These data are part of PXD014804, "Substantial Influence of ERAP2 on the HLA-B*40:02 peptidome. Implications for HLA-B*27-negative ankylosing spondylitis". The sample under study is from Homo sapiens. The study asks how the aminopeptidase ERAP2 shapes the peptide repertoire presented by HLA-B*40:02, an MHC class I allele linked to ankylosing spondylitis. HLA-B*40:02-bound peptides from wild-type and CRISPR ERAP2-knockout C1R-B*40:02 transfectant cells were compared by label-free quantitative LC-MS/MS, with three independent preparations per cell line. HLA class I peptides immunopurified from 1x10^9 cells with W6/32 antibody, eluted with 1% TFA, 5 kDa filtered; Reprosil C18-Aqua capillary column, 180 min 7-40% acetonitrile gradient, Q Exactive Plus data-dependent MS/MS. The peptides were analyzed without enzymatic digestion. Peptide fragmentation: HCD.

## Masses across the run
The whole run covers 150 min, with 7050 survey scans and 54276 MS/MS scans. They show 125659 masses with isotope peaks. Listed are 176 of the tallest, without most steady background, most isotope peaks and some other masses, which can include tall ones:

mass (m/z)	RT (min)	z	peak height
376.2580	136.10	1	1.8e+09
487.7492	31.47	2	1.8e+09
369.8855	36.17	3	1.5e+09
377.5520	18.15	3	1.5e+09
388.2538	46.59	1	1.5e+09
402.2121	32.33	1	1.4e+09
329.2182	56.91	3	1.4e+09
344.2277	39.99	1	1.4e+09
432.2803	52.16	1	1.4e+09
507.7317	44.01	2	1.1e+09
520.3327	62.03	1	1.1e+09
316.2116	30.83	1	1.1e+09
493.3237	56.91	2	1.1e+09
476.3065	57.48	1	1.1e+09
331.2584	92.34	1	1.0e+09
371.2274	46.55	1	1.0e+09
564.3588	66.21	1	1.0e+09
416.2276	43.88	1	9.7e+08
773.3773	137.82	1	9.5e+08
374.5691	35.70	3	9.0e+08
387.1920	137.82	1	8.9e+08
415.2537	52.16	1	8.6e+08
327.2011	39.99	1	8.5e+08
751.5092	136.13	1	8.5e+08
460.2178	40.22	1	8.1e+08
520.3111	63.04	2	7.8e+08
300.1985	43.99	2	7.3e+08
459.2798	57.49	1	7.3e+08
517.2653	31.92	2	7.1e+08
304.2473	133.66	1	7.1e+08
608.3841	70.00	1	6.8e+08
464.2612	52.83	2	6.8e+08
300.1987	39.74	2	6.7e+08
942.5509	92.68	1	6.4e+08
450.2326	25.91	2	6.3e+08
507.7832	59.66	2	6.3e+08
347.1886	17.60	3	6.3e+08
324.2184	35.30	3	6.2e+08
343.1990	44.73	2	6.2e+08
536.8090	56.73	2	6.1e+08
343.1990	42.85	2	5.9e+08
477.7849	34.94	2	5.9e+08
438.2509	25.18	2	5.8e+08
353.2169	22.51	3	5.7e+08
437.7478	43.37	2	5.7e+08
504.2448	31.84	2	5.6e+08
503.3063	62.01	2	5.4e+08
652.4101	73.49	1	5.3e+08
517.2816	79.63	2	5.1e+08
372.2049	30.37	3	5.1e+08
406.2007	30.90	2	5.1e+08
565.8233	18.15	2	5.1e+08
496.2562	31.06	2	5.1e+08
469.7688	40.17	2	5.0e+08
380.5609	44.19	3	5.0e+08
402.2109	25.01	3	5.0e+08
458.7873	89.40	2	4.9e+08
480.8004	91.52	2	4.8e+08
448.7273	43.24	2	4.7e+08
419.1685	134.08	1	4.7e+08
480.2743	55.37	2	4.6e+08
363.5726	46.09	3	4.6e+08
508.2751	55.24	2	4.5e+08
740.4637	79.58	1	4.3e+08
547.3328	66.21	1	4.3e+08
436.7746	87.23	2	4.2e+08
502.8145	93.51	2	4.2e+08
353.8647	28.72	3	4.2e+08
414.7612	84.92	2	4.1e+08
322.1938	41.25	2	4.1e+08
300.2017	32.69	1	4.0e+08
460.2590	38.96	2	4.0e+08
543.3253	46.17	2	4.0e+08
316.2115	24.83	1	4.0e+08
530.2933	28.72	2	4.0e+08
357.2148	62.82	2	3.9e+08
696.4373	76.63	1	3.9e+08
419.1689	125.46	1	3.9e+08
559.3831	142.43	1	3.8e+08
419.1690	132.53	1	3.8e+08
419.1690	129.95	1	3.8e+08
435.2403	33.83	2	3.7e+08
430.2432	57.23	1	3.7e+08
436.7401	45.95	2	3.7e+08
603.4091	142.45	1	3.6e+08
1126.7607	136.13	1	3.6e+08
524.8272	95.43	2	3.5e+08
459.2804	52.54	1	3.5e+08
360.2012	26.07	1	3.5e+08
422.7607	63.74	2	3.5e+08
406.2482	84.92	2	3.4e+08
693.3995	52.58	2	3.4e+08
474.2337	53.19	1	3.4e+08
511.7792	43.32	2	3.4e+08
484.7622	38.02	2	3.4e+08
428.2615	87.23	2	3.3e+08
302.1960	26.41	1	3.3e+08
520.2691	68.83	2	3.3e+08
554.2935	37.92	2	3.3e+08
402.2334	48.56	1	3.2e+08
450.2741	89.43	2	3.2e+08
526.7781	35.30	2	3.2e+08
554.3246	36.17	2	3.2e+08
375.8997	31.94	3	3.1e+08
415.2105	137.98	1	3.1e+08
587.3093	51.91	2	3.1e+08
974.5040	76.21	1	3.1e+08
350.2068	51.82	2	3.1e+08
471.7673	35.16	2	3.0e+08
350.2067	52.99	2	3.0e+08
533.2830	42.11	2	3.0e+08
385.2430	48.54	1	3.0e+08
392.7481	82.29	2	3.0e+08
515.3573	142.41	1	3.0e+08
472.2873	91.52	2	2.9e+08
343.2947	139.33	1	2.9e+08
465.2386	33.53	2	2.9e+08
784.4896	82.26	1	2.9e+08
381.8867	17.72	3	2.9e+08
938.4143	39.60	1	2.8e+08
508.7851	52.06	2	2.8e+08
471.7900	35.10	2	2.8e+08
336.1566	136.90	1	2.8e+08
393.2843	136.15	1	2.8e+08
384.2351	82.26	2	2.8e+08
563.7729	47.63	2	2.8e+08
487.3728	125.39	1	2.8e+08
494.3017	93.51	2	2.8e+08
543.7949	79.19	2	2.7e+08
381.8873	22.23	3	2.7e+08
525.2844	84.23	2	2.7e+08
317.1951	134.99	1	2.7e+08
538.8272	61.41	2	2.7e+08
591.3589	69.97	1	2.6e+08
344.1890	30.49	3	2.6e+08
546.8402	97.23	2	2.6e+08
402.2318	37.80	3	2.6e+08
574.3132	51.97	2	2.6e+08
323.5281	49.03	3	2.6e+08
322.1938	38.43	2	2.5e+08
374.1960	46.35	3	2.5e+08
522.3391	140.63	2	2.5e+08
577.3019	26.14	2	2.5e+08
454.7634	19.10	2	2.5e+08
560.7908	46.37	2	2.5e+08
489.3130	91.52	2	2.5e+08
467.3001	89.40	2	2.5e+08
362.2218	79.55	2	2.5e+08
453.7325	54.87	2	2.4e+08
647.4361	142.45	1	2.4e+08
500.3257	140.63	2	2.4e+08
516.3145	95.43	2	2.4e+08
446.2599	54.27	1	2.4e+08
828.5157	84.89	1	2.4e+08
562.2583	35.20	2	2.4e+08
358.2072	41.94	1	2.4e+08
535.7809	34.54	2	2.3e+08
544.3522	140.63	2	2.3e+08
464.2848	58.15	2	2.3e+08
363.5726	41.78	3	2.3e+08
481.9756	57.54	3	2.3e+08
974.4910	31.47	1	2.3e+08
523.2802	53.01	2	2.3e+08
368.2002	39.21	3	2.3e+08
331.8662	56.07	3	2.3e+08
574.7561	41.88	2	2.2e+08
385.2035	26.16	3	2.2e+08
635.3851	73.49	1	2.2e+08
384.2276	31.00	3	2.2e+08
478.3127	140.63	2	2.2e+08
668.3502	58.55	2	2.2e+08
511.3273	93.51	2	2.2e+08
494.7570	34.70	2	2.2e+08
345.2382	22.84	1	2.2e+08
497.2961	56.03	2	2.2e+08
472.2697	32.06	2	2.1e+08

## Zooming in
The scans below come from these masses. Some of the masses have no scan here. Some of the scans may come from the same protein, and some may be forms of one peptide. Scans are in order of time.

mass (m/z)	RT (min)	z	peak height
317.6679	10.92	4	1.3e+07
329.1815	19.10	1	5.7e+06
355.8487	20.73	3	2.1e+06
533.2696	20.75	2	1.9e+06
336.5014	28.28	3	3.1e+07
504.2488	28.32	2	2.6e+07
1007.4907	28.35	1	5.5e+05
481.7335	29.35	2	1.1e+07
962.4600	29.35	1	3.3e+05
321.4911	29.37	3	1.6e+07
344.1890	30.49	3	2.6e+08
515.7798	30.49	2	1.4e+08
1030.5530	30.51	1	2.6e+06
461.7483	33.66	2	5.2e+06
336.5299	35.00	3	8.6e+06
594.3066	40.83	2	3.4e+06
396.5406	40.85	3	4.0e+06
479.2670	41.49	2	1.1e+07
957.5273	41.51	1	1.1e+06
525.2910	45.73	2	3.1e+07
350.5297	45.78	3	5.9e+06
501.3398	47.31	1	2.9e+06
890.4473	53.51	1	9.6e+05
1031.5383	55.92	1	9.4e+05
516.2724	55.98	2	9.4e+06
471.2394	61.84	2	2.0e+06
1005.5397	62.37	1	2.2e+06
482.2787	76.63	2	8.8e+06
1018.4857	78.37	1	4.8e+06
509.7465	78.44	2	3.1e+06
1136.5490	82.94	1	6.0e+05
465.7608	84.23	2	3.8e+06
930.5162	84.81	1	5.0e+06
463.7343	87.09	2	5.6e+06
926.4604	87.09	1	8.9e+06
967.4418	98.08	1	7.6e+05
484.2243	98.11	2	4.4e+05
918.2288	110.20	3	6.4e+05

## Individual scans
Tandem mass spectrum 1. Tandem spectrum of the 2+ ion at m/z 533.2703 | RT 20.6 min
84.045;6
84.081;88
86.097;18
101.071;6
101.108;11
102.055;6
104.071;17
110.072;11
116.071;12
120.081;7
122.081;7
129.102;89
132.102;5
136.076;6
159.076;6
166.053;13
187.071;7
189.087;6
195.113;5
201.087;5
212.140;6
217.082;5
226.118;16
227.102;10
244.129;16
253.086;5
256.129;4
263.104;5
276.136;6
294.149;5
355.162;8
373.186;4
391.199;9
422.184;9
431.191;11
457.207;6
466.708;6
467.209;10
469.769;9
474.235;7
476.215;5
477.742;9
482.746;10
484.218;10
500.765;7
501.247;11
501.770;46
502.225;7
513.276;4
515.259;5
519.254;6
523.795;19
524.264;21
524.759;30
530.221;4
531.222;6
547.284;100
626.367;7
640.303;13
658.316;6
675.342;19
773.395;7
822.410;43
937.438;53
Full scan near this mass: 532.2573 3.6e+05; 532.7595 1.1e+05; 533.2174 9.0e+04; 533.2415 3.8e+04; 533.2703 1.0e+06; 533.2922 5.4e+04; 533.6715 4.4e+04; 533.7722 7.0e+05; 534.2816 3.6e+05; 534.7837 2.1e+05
Top candidate: KDFQPSRST
Estimated confidence: 0.99
Protein: Coatomer subunit beta' (COPB2, P35606)
What each peak is: 84.045 [imm. Q-17], 84.081 [imm. K-17], 101.071 [imm. Q], 101.108 [a(1)], 102.055 [y(1)-18], 120.081 [imm. F], 189.087 [y(2)-18], 226.118 [b(2)-18], 227.102 [b(2)-17], 244.129 [b(2)], 263.104 [DF internal], 276.136 [FQ internal], 373.186 [b(3)-18], 391.199 [b(3)], 501.247 [b(4)-18], 502.225 [b(4)-17], 519.254 [b(4)], 524.264 [prec-18(2+)], 524.759 [prec-17(2+)], 547.284 [y(5)], 658.316 [y(6)-17], 675.342 [y(6)], 822.410 [y(7)], 937.438 [y(8)]

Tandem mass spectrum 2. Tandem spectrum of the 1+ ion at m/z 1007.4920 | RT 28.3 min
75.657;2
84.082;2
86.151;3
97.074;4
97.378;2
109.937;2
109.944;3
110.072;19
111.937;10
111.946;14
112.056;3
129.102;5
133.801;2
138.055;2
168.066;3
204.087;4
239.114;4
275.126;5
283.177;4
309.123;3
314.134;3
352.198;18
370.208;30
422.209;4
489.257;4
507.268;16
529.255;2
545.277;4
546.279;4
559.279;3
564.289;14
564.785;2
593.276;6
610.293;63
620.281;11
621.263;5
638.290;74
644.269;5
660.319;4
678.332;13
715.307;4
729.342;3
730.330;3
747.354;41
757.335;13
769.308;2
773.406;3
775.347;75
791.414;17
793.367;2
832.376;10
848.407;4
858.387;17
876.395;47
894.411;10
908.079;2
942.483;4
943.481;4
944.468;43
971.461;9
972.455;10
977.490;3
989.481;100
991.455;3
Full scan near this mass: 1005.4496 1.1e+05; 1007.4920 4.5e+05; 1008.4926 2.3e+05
Top candidate: SELNGHHTL
Estimated confidence: 0.99
Protein: Ubiquitin-associated protein 1 (UBAP1, Q9NZ09)
What each peak is: 110.072 [imm. H], 239.114 [HT internal], 275.126 [HH internal], 352.198 [y(3)-18], 370.208 [y(3)], 489.257 [y(4)-18], 507.268 [y(4)], 546.279 [y(5)-18], 564.289 [y(5)], 610.293 [a(6)], 620.281 [b(6)-18], 621.263 [b(6)-17], 638.290 [b(6)], 660.319 [y(6)-18], 678.332 [y(6)], 747.354 [a(7)], 757.335 [b(7)-18], 773.406 [y(7)-18], 775.347 [b(7)], 791.414 [y(7)], 848.407 [a(8)], 858.387 [b(8)-18], 876.395 [b(8)], 989.481 [prec-18]

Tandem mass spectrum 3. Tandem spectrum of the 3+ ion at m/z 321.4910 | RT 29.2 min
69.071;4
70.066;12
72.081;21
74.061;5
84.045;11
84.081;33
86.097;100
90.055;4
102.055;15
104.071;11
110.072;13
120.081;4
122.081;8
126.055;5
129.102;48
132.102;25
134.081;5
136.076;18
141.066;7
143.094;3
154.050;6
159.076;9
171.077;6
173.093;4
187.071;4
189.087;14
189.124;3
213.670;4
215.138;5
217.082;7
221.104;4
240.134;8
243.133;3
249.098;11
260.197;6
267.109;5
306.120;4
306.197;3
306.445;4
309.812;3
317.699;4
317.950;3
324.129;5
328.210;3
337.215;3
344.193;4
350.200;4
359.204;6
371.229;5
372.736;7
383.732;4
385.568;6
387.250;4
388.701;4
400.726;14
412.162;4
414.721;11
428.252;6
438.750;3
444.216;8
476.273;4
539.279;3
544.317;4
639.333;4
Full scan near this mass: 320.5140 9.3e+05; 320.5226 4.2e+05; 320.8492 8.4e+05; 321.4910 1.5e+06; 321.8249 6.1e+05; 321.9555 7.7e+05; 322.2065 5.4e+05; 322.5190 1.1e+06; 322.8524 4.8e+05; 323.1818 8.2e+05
Top candidate: GEHYSEKL
Estimated confidence: 0.98
Protein: Serine/threonine-protein kinase Nek6 (NEK6, Q9HC98)
What each peak is: 84.045 [imm. E-18], 84.081 [imm. K-17], 86.097 [imm. L/I], 102.055 [imm. E], 110.072 [imm. H], 132.102 [y(1)], 136.076 [imm. Y], 159.076 [a(2)], 187.071 [b(2)], 260.197 [y(2)], 306.120 [b(3)-18], 324.129 [b(3)], 371.229 [y(3)-18], 388.701 [y(6)(2+)], 444.216 [y(7)-18(2+)], 476.273 [y(4)], 639.333 [y(5)]

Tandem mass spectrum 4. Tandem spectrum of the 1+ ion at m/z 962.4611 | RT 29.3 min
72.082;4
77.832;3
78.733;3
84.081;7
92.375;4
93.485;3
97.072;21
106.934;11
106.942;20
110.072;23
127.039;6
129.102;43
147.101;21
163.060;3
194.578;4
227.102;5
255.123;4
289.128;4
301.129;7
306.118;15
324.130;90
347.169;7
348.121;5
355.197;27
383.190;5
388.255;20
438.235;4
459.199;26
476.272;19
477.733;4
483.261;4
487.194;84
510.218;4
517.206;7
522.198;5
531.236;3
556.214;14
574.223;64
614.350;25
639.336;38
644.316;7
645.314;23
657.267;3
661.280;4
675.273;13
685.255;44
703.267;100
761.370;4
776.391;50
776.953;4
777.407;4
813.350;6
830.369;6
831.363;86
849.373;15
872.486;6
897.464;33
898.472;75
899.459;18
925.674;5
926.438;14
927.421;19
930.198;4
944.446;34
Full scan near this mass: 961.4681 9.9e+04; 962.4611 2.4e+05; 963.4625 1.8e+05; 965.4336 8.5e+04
The same neutral mass as scan 3, in a different charge state and at about the same time. Shared peaks include scan 3's b(3), y(4) and y(5).
Top candidate: GEHYSEKL
Estimated confidence: 0.99
Protein: Serine/threonine-protein kinase Nek6 (NEK6, Q9HC98)
What each peak is: 84.081 [imm. K-17], 110.072 [imm. H], 301.129 [HY internal], 324.130 [b(3)], 459.199 [a(4)], 476.272 [y(4)], 487.194 [b(4)], 517.206 [EHYS internal], 556.214 [b(5)-18], 574.223 [b(5)], 639.336 [y(5)], 675.273 [a(6)], 685.255 [b(6)-18], 703.267 [b(6)], 776.391 [y(6)], 813.350 [b(7)-18], 831.363 [b(7)], 944.446 [prec-18]

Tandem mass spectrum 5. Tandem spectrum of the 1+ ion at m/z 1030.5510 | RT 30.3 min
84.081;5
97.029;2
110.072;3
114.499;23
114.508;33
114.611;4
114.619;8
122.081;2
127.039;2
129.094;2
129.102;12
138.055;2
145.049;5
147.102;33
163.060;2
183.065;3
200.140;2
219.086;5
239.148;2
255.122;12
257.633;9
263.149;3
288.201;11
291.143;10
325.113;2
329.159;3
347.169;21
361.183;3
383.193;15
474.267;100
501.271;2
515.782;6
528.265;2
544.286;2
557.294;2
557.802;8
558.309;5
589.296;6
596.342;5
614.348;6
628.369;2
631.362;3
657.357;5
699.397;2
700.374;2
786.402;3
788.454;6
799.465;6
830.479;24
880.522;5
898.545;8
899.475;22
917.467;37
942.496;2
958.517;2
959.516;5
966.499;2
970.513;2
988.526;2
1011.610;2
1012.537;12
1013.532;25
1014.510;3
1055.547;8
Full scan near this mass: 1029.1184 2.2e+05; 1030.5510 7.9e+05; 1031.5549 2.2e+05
Top candidate: AEIKDGERL
Estimated confidence: 0.98
Protein: Coatomer subunit beta' (COPB2, P35606)
What each peak is: 84.081 [imm. K-17], 288.201 [y(2)], 474.267 [y(4)], 557.294 [b(5)], 589.296 [y(5)], 830.479 [y(7)], 942.496 [y(8)-17], 959.516 [y(8)], 1012.537 [prec-18], 1013.532 [prec-17]

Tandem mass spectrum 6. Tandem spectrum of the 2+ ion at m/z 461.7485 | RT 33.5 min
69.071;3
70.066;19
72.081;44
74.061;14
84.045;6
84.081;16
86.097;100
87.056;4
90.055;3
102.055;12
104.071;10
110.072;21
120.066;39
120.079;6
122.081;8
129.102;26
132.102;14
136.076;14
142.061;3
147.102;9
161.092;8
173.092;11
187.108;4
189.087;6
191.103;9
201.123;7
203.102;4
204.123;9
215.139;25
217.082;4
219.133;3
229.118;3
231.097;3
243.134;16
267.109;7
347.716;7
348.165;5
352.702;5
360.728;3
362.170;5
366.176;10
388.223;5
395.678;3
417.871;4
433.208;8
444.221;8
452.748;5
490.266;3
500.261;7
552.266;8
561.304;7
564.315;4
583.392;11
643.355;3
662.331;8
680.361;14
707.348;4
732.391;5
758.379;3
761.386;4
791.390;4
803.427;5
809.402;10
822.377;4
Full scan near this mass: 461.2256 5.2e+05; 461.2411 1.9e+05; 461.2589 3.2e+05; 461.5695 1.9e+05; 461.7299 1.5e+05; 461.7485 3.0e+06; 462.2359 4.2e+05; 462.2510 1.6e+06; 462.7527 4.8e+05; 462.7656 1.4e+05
Top candidate: unidentified

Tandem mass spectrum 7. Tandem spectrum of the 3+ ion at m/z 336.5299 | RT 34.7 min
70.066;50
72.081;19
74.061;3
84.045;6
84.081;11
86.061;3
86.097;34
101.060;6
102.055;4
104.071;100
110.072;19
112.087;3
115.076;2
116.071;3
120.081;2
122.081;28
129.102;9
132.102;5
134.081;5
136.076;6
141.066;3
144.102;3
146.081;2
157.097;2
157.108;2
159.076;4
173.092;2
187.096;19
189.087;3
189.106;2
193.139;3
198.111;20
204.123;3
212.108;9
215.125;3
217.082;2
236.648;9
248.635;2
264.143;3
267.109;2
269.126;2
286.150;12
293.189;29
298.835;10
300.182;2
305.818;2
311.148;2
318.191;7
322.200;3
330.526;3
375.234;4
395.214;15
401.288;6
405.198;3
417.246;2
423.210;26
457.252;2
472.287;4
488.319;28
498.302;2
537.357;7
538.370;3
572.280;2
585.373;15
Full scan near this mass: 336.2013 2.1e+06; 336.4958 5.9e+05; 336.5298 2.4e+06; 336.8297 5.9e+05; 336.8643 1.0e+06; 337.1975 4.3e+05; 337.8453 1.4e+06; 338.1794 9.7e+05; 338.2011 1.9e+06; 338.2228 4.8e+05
Top candidate: REHPSLRL
Estimated confidence: 0.98
Protein: Surfeit locus protein 2 (SURF2, Q15527)
What each peak is: 70.066 [imm. P], 84.045 [imm. E-18], 86.097 [imm. L/I], 102.055 [imm. E], 110.072 [imm. H], 112.087 [imm. R-17], 132.102 [y(1)], 212.108 [b(3)(2+)], 267.109 [EH internal], 269.126 [b(2)-17], 286.150 [b(2)], 293.189 [y(5)(2+)], 330.526 [prec-18(3+)], 395.214 [a(3)], 401.288 [y(3)], 405.198 [b(3)-18], 423.210 [b(3)], 488.319 [y(4)], 585.373 [y(5)]

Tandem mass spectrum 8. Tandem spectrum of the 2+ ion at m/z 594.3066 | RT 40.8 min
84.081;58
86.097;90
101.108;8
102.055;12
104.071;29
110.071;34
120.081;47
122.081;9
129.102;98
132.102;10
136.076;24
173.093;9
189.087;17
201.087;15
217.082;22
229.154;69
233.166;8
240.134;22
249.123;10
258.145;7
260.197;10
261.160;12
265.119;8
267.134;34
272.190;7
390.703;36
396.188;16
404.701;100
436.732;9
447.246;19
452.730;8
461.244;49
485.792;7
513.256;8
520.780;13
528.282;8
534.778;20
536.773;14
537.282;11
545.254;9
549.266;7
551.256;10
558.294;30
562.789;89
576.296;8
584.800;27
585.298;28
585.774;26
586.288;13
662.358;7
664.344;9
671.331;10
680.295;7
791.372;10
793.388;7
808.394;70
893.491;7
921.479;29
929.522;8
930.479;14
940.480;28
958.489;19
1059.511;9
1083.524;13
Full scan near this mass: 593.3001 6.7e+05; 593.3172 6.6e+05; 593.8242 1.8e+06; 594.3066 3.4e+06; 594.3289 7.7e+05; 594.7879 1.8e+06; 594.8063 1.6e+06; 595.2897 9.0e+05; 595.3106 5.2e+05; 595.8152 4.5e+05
Top candidate: KEIENGHIFT
Estimated confidence: 0.99
Protein: Cullin-3 (CUL3, Q13618)
What each peak is: 84.081 [imm. K-17], 86.097 [imm. L/I], 101.108 [a(1)], 102.055 [y(1)-18], 110.071 [imm. H], 120.081 [imm. F], 233.166 [IF-28 internal], 240.134 [b(2)-18], 249.123 [y(2)-18], 258.145 [b(2)], 261.160 [IF internal], 267.134 [y(2)], 396.188 [b(7)-17(2+)], 404.701 [b(7)(2+)], 452.730 [b(8)-17(2+)], 461.244 [b(8)(2+)], 534.778 [b(9)(2+)], 585.298 [prec-18(2+)], 671.331 [b(6)], 791.372 [b(7)-17], 808.394 [b(7)], 921.479 [b(8)], 1059.511 [y(9)]

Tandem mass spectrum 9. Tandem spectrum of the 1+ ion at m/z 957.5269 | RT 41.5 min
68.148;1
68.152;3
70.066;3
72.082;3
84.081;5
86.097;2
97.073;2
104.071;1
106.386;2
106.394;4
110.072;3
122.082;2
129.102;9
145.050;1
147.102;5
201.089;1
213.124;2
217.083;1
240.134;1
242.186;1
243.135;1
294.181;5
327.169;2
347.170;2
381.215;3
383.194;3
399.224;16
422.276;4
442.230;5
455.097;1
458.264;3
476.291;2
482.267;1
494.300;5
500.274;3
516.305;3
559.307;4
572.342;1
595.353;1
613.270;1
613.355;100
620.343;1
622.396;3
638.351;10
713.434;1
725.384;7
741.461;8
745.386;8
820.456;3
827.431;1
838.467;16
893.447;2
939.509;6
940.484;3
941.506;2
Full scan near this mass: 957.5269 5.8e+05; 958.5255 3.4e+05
Top candidate: SEKPPVSIT
Estimated confidence: 0.99
Protein: Glycerophosphocholine phosphodiesterase GPCPD1 (GPCPD1, Q9NPB8)
What each peak is: 70.066 [imm. P], 72.082 [imm. V], 84.081 [imm. K-17], 86.097 [imm. L/I], 217.083 [b(2)], 294.181 [PPV internal], 381.215 [PPVS internal], 422.276 [KPPV internal], 442.230 [b(4)], 494.300 [PPVSI internal], 516.305 [y(5)], 613.355 [y(6)], 620.343 [b(6)-18], 638.351 [b(6)], 725.384 [b(7)], 820.456 [b(8)-18], 838.467 [b(8)], 939.509 [prec-18]

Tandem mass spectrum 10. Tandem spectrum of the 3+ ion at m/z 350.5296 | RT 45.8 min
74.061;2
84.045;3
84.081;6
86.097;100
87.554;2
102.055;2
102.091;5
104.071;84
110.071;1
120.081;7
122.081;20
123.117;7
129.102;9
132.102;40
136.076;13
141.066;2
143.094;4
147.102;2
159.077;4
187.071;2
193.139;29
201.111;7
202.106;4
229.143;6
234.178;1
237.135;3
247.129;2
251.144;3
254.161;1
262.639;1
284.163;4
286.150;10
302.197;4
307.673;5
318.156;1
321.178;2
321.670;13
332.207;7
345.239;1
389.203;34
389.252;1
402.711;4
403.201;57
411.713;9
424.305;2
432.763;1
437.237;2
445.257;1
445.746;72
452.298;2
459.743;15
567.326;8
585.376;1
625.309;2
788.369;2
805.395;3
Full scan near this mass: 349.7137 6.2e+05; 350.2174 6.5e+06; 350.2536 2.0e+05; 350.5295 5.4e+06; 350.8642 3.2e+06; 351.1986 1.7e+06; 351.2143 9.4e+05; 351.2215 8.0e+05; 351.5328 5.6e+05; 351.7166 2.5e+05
Top candidate: REERAYIL
Estimated confidence: 0.95
Protein: T-complex protein 1 subunit delta (CCT4, P50991)
What each peak is: 84.045 [imm. E-18], 86.097 [imm. L/I], 102.055 [imm. E], 132.102 [y(1)], 136.076 [imm. Y], 286.150 [b(2)], 321.670 [b(5)(2+)], 403.201 [b(6)(2+)], 459.743 [b(7)(2+)], 625.309 [b(5)-17], 788.369 [b(6)-17], 805.395 [b(6)]

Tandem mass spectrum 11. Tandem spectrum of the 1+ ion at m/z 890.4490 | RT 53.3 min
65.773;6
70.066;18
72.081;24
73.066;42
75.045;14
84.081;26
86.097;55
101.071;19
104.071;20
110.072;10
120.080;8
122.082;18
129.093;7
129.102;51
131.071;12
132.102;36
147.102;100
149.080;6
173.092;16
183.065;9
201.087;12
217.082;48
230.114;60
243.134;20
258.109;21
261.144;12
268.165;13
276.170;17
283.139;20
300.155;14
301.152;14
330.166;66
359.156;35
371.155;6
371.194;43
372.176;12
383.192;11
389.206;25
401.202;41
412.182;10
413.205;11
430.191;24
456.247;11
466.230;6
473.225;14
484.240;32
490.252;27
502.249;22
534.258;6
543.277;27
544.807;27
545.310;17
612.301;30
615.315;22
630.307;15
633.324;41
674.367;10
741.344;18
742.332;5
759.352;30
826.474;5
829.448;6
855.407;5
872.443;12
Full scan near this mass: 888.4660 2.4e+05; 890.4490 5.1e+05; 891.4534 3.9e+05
Top candidate: SEIATQEL
Estimated confidence: 0.99
Protein: Microtubule-actin cross-linking factor 1, isoforms 1/2/3/4/5 (MACF1, Q9UPN3)
What each peak is: 86.097 [imm. L/I], 101.071 [imm. Q], 132.102 [y(1)], 217.082 [b(2)], 243.134 [y(2)-18], 261.144 [y(2)], 283.139 [ATQ-18 internal], 301.152 [ATQ internal], 330.166 [b(3)], 359.156 [TQE internal], 371.194 [y(3)-18], 383.192 [b(4)-18], 389.206 [y(3)], 401.202 [b(4)], 430.191 [ATQE internal], 473.225 [y(4)-17], 484.240 [b(5)-18], 490.252 [y(4)], 502.249 [b(5)], 543.277 [y(5)-18], 612.301 [b(6)-18], 630.307 [b(6)], 674.367 [y(6)], 741.344 [b(7)-18], 742.332 [b(7)-17], 759.352 [b(7)], 872.443 [prec-18]

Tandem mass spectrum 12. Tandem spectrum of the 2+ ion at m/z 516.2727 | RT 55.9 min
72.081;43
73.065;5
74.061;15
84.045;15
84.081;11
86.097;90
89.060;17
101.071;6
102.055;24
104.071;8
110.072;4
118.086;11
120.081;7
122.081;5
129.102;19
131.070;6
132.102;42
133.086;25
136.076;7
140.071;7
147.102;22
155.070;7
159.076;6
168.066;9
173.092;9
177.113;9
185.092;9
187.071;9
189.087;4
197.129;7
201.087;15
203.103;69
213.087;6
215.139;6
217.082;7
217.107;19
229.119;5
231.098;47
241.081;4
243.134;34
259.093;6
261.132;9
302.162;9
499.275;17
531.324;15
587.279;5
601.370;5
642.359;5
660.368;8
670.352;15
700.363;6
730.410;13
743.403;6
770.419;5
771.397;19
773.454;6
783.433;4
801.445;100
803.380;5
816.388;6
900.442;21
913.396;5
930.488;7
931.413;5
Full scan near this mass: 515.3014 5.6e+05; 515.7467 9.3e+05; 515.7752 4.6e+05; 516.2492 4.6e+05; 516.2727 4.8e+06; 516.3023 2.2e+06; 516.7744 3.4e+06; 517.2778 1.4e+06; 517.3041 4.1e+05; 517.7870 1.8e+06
Top candidate: TEAERLAEL
Estimated confidence: 0.99
Protein: Lys-63-specific deubiquitinase BRCC36 (BRCC3, P46736)
What each peak is: 74.061 [a(1)], 84.045 [imm. E-18], 86.097 [imm. L/I], 102.055 [imm. E], 132.102 [y(1)], 173.092 [EA-28 internal], 201.087 [EA internal], 203.103 [a(2)], 213.087 [b(2)-18], 231.098 [b(2)], 243.134 [y(2)-18], 587.279 [b(5)], 601.370 [y(5)], 700.363 [b(6)], 730.410 [y(6)], 743.403 [a(7)], 771.397 [b(7)], 783.433 [y(7)-18], 801.445 [y(7)], 900.442 [b(8)], 930.488 [y(8)]

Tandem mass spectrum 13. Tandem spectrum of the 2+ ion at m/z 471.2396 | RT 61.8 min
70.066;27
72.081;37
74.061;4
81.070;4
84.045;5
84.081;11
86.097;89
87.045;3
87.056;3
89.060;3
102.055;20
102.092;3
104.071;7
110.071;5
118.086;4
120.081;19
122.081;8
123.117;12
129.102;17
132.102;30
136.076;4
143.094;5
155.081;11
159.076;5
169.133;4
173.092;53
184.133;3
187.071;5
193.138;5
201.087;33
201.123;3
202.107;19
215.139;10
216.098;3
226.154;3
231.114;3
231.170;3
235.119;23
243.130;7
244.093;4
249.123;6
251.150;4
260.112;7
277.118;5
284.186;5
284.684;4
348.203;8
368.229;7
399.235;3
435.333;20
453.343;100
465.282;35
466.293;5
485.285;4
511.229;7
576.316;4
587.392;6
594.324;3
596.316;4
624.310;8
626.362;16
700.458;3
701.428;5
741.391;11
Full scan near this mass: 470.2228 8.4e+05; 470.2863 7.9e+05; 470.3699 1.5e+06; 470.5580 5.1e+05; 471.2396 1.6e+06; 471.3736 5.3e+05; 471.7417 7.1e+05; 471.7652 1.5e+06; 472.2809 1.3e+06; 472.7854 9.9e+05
Top candidate: AEFEPHIV
Estimated confidence: 0.99
Protein: Surfeit locus protein 2 (SURF2, Q15527)
What each peak is: 70.066 [imm. P], 72.081 [imm. V], 84.045 [imm. E-18], 86.097 [imm. L/I], 102.055 [imm. E], 110.071 [imm. H], 118.086 [y(1)], 120.081 [imm. F], 173.092 [a(2)], 201.087 [b(2)], 231.170 [y(2)], 235.119 [PH internal], 249.123 [EF-28 internal], 251.150 [HI internal], 277.118 [EF internal], 348.203 [PHI internal], 368.229 [y(3)], 465.282 [y(4)], 511.229 [FEPH internal], 576.316 [y(5)-18], 594.324 [y(5)], 741.391 [y(6)]

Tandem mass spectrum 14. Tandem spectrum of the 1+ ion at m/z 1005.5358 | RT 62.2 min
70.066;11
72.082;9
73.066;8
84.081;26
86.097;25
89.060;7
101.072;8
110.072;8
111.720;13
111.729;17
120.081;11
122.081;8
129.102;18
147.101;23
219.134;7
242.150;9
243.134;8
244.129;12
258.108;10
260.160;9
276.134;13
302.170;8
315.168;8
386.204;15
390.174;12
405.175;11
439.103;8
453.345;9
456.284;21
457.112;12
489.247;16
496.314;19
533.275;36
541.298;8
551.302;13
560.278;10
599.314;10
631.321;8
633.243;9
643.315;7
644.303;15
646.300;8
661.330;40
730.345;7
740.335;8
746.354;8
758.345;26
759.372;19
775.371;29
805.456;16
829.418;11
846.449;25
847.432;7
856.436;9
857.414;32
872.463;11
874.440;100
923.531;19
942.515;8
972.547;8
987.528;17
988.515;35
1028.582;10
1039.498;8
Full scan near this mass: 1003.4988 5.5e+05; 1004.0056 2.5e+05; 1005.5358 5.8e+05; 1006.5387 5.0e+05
Top candidate: KDAAFQNVL
Estimated confidence: 0.99
Protein: Outer mitochondrial transmembrane helix translocase (ATAD1, Q8NBU5)
What each peak is: 72.082 [imm. V], 84.081 [imm. K-17], 86.097 [imm. L/I], 101.072 [imm. Q], 120.081 [imm. F], 244.129 [b(2)], 258.108 [DAA internal], 276.134 [FQ internal], 315.168 [b(3)], 386.204 [b(4)], 390.174 [FQN internal], 405.175 [DAAF internal], 489.247 [FQNV internal], 533.275 [b(5)], 643.315 [b(6)-18], 644.303 [b(6)-17], 661.330 [b(6)], 758.345 [b(7)-17], 775.371 [b(7)], 846.449 [a(8)], 856.436 [b(8)-18], 857.414 [b(8)-17], 874.440 [b(8)], 987.528 [prec-18], 988.515 [prec-17]

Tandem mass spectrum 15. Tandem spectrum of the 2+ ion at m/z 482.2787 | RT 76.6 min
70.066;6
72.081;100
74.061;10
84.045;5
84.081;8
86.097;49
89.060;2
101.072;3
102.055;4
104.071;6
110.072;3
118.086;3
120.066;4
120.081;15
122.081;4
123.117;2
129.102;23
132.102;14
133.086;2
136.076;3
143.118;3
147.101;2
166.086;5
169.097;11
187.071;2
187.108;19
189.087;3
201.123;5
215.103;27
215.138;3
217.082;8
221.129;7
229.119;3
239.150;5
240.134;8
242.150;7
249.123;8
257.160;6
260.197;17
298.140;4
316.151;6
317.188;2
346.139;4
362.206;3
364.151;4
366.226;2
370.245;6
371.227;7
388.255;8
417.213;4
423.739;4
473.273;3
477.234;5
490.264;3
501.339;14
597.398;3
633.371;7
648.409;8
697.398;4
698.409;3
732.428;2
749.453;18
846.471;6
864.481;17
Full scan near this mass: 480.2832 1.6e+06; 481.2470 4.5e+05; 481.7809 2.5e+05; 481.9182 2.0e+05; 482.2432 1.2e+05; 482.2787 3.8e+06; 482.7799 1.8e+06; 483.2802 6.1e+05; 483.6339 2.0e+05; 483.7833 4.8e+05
Top candidate: VDTFLQKL
Estimated confidence: 0.99
Protein: Polyamine-modulated factor 1 (PMF1, Q6P1K2)
What each peak is: 72.081 [imm. V], 74.061 [imm. T], 84.045 [imm. Q-17], 84.081 [imm. K-17], 86.097 [imm. L/I], 101.072 [imm. Q], 120.081 [imm. F], 132.102 [y(1)], 187.108 [a(2)], 189.087 [DT-28 internal], 215.103 [b(2)], 217.082 [DT internal], 221.129 [TF-28 internal], 242.150 [LQ internal], 249.123 [TF internal], 257.160 [QK internal], 260.197 [y(2)], 298.140 [b(3)-18], 316.151 [b(3)], 346.139 [DTF-18 internal], 362.206 [TFL internal], 364.151 [DTF internal], 366.226 [y(6)-18(2+)], 370.245 [y(3)-18], 371.227 [y(3)-17], 388.255 [y(3)], 423.739 [y(7)-18(2+)], 473.273 [prec-18(2+)], 477.234 [DTFL internal], 490.264 [TFLQ internal], 501.339 [y(4)], 648.409 [y(5)], 732.428 [y(6)-17], 749.453 [y(6)], 846.471 [y(7)-18], 864.481 [y(7)]

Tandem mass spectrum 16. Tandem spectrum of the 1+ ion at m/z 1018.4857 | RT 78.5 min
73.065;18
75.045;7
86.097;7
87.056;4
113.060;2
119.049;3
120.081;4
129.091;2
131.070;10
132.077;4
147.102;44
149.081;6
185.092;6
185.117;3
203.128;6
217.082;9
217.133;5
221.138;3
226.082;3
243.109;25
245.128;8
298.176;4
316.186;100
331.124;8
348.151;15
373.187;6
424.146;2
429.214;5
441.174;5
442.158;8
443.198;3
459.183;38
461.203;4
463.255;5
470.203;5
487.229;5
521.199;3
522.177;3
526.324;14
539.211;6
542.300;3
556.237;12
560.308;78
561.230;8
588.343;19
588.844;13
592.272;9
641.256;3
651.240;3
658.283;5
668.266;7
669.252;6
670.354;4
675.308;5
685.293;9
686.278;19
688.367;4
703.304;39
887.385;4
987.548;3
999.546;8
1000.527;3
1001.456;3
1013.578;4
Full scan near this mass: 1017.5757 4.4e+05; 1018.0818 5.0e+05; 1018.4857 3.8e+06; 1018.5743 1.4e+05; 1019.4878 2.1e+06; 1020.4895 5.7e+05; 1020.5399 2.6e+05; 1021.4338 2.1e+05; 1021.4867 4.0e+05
Top candidate: SENQPFPSL
Estimated confidence: 0.99
Protein: Glycerophosphocholine phosphodiesterase GPCPD1 (GPCPD1, Q9NPB8)
What each peak is: 86.097 [imm. L/I], 87.056 [imm. N], 120.081 [imm. F], 185.092 [PS internal], 217.082 [b(2)], 217.133 [PF-28 internal], 243.109 [NQ internal], 245.128 [PF internal], 298.176 [y(3)-18], 316.186 [y(3)], 331.124 [b(3)], 373.187 [QPF internal], 429.214 [PFPS internal], 441.174 [b(4)-18], 442.158 [b(4)-17], 459.183 [b(4)], 463.255 [y(4)], 487.229 [NQPF internal], 539.211 [b(5)-17], 542.300 [y(5)-18], 556.237 [b(5)], 560.308 [y(5)], 670.354 [y(6)-18], 675.308 [a(6)], 685.293 [b(6)-18], 686.278 [b(6)-17], 688.367 [y(6)], 703.304 [b(6)], 887.385 [b(8)], 1001.456 [prec-17]

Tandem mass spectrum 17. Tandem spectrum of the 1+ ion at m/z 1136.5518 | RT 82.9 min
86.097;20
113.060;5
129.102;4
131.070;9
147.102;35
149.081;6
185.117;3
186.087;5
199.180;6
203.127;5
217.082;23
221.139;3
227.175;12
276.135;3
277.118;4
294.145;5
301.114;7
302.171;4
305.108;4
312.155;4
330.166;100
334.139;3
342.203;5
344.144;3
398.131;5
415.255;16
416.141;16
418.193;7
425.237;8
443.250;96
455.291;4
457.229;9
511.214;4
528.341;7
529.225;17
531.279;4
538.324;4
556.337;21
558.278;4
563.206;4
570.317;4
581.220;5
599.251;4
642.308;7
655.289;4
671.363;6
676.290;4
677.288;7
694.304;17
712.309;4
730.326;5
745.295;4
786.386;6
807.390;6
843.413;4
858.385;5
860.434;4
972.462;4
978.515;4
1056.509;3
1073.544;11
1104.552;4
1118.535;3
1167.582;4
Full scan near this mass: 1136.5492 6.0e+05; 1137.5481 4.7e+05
Top candidate: SEIIIDDGQF
Estimated confidence: 0.99
Protein: Glycerophosphocholine phosphodiesterase GPCPD1 (GPCPD1, Q9NPB8)
What each peak is: 86.097 [imm. L/I], 186.087 [GQ internal], 199.180 [II-28 internal], 217.082 [b(2)], 227.175 [II internal], 276.135 [y(2)-18], 294.145 [y(2)], 301.114 [DGQ internal], 302.171 [a(3)], 330.166 [b(3)], 342.203 [IID internal], 344.144 [IDD internal], 415.255 [a(4)], 416.141 [DDGQ internal], 443.250 [b(4)], 457.229 [IIDD internal], 528.341 [a(5)], 538.324 [b(5)-18], 556.337 [b(5)], 563.206 [y(5)-18], 581.220 [y(5)], 671.363 [b(6)], 676.290 [y(6)-18], 694.304 [y(6)], 786.386 [b(7)], 807.390 [y(7)], 843.413 [b(8)], 1118.535 [prec-18]

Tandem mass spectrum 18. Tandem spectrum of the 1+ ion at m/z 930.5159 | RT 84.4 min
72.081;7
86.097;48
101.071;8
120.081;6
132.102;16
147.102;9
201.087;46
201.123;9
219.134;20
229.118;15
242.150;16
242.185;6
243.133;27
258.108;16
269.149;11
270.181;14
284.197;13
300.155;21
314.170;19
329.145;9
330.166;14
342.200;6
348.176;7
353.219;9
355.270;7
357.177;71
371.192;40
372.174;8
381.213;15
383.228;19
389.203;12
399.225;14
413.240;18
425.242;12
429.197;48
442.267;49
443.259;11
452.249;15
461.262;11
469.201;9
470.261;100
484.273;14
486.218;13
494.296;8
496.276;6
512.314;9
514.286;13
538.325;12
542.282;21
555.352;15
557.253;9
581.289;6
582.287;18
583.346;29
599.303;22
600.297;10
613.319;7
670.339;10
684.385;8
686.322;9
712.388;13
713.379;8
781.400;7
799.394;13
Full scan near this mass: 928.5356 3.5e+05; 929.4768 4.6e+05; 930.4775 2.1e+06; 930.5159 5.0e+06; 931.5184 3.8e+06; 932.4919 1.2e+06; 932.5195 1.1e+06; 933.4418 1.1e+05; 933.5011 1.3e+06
Top candidate: AEVGIIESI
Estimated confidence: 0.90
Protein: Structural maintenance of chromosomes protein 6 (SMC6, Q96SB8)
What each peak is: 72.081 [imm. V], 86.097 [imm. L/I], 132.102 [y(1)], 201.087 [b(2)], 201.123 [y(2)-18], 219.134 [y(2)], 270.181 [VGI internal], 284.197 [GII internal], 300.155 [b(3)], 330.166 [y(3)-18], 348.176 [y(3)], 357.177 [b(4)], 399.225 [EVGI internal], 413.240 [GIIE internal], 442.267 [a(5)], 452.249 [b(5)-18], 461.262 [y(4)], 470.261 [b(5)], 555.352 [a(6)], 583.346 [b(6)], 712.388 [b(7)]

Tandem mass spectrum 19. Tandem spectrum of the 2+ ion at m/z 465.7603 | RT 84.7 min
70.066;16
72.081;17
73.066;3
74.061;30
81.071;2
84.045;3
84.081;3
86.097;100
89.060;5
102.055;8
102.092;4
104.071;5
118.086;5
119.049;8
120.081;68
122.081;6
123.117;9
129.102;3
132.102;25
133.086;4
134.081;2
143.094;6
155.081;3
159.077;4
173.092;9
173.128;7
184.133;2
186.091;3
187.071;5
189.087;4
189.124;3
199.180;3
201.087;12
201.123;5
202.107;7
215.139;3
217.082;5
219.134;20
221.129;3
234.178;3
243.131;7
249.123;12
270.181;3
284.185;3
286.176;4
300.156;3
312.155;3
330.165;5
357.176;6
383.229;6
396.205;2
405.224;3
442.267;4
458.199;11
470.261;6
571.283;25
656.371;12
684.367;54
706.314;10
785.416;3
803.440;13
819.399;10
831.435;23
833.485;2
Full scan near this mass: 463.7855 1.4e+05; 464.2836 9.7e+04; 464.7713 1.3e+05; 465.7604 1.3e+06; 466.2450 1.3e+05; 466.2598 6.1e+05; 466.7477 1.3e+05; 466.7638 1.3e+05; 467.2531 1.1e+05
The same neutral mass as scan 18, in a different charge state and at about the same time. Recurring here: scan 18's b(2), b(3), b(4), b(5), y(1) and y(2).
Top candidate: AEVGIIESI
Estimated confidence: 0.99
Protein: Structural maintenance of chromosomes protein 6 (SMC6, Q96SB8)
What each peak is: 72.081 [imm. V], 84.045 [imm. E-18], 86.097 [imm. L/I], 102.055 [imm. E], 132.102 [y(1)], 173.092 [a(2)], 201.087 [b(2)], 201.123 [y(2)-18], 219.134 [y(2)], 270.181 [VGI internal], 300.156 [b(3)], 330.165 [y(3)-18], 357.176 [b(4)], 442.267 [a(5)], 470.261 [b(5)]

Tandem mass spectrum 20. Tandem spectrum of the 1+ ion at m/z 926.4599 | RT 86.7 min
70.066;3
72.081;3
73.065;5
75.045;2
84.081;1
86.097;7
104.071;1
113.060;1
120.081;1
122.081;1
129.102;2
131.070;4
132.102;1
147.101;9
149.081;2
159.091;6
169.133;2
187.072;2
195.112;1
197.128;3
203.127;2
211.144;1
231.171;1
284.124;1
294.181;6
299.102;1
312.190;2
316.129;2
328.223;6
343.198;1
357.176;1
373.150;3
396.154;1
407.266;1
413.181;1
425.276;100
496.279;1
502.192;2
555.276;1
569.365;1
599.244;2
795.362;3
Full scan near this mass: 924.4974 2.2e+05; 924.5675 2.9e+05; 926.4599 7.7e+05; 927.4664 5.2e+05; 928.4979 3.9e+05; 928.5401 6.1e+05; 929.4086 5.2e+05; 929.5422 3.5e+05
Top candidate: GEWEPPVI
Estimated confidence: 0.99
Protein: Calreticulin (CALR, P27797)
What each peak is: 70.066 [imm. P], 72.081 [imm. V], 86.097 [imm. L/I], 132.102 [y(1)], 159.091 [imm. W], 169.133 [PV-28 internal], 187.072 [b(2)], 195.112 [PP internal], 197.128 [PV internal], 231.171 [y(2)], 294.181 [PPV internal], 316.129 [EW internal], 328.223 [y(3)], 373.150 [b(3)], 407.266 [y(4)-18], 413.181 [WEP internal], 425.276 [y(4)], 502.192 [b(4)], 599.244 [b(5)], 795.362 [b(7)]

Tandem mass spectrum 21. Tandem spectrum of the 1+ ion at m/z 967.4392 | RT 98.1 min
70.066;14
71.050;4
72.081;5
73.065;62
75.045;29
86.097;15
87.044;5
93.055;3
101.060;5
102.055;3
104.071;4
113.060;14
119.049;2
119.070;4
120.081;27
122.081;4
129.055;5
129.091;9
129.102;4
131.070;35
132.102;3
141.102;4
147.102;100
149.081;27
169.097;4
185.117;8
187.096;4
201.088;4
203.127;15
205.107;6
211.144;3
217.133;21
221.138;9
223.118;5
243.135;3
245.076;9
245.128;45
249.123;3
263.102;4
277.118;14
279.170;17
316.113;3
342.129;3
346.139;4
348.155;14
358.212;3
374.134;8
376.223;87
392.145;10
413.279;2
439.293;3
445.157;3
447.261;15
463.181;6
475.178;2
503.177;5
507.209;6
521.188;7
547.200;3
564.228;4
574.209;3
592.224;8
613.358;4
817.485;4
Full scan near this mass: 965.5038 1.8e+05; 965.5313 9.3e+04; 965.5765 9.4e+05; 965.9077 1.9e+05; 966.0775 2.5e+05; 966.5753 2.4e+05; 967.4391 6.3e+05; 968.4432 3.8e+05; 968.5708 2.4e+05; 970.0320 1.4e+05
Top candidate: EDFEAPFL
Estimated confidence: 0.99
Protein: Cullin-3 (CUL3, Q13618)
What each peak is: 70.066 [imm. P], 86.097 [imm. L/I], 102.055 [a(1)], 120.081 [imm. F], 132.102 [y(1)], 245.076 [b(2)], 279.170 [y(2)], 348.155 [FEA internal], 358.212 [y(3)-18], 376.223 [y(3)], 392.145 [b(3)], 447.261 [y(4)], 463.181 [DFEA internal], 503.177 [b(4)-18], 521.188 [b(4)], 564.228 [a(5)], 574.209 [b(5)-18], 592.224 [b(5)]

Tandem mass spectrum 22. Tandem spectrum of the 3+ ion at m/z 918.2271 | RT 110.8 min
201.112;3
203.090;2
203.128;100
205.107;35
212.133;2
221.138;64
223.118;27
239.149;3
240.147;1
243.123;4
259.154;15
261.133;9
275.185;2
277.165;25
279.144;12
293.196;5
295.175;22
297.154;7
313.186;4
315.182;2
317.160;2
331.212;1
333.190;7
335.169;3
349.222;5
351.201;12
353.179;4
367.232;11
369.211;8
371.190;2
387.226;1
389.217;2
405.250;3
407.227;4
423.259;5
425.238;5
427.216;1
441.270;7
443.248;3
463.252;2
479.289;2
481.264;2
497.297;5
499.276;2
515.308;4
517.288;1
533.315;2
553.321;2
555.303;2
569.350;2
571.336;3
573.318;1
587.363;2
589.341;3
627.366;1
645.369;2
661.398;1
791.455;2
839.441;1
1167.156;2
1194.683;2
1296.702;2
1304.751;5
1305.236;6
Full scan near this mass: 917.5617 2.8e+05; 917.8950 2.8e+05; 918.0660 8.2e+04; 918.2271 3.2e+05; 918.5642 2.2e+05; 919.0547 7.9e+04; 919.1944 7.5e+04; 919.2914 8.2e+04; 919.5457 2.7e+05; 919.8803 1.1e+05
Top candidate: unassigned

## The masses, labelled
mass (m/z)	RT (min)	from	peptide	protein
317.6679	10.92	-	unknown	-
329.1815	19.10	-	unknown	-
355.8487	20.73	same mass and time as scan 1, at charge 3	KDFQPSRST	COPB2
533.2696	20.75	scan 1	KDFQPSRST	COPB2
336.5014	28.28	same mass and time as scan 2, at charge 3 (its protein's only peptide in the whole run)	SELNGHHTL	UBAP1 (rests on one peptide)
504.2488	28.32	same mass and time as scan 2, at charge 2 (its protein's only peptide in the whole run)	SELNGHHTL	UBAP1 (rests on one peptide)
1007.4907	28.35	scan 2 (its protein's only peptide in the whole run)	SELNGHHTL	UBAP1 (rests on one peptide)
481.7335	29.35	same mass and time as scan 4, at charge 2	GEHYSEKL	NEK6
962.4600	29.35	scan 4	GEHYSEKL	NEK6
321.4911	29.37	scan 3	GEHYSEKL	NEK6
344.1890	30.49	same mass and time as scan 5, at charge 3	AEIKDGERL	COPB2
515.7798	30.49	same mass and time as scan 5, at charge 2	AEIKDGERL	COPB2
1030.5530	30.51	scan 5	AEIKDGERL	COPB2
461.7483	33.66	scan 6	unknown	-
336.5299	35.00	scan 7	REHPSLRL	SURF2
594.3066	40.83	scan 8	KEIENGHIFT	CUL3
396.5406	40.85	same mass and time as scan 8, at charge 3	KEIENGHIFT	CUL3
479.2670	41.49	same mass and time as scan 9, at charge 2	SEKPPVSIT	GPCPD1
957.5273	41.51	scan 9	SEKPPVSIT	GPCPD1
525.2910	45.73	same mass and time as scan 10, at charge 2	REERAYIL	CCT4
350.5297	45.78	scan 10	REERAYIL	CCT4
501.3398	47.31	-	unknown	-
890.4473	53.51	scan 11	SEIATQEL	MACF1
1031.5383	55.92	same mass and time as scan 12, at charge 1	TEAERLAEL	BRCC3
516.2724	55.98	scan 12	TEAERLAEL	BRCC3
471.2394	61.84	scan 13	AEFEPHIV	SURF2
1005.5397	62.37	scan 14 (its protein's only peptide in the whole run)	KDAAFQNVL	ATAD1 (rests on one peptide)
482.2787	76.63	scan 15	VDTFLQKL	PMF1
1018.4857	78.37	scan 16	SENQPFPSL	GPCPD1
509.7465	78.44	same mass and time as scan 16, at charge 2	SENQPFPSL	GPCPD1
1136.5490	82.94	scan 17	SEIIIDDGQF	GPCPD1
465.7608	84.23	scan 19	AEVGIIESI	SMC6
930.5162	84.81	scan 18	AEVGIIESI	SMC6
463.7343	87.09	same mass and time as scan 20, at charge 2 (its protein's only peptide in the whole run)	GEWEPPVI	CALR (rests on one peptide)
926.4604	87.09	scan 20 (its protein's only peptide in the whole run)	GEWEPPVI	CALR (rests on one peptide)
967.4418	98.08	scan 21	EDFEAPFL	CUL3
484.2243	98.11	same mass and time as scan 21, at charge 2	EDFEAPFL	CUL3
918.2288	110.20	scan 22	unknown	-

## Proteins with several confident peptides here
- Scans 1 and 5: 2 peptides of Coatomer subunit beta' (COPB2, P35606). These scans cover residues 333-341 and 840-848 of its 906 residues.
- Scans 7 and 13: 2 peptides of Surfeit locus protein 2 (SURF2, Q15527). These scans cover residues 13-20 and 65-72 of its 256 residues.
- Scans 8 and 21: 2 peptides of Cullin-3 (CUL3, Q13618). These scans cover residues 203-210 and 651-660 of its 768 residues.
- Scans 9, 16 and 17: 3 peptides of Glycerophosphocholine phosphodiesterase GPCPD1 (GPCPD1, Q9NPB8). These scans cover residues 104-113, 140-148 and 433-441 of its 672 residues.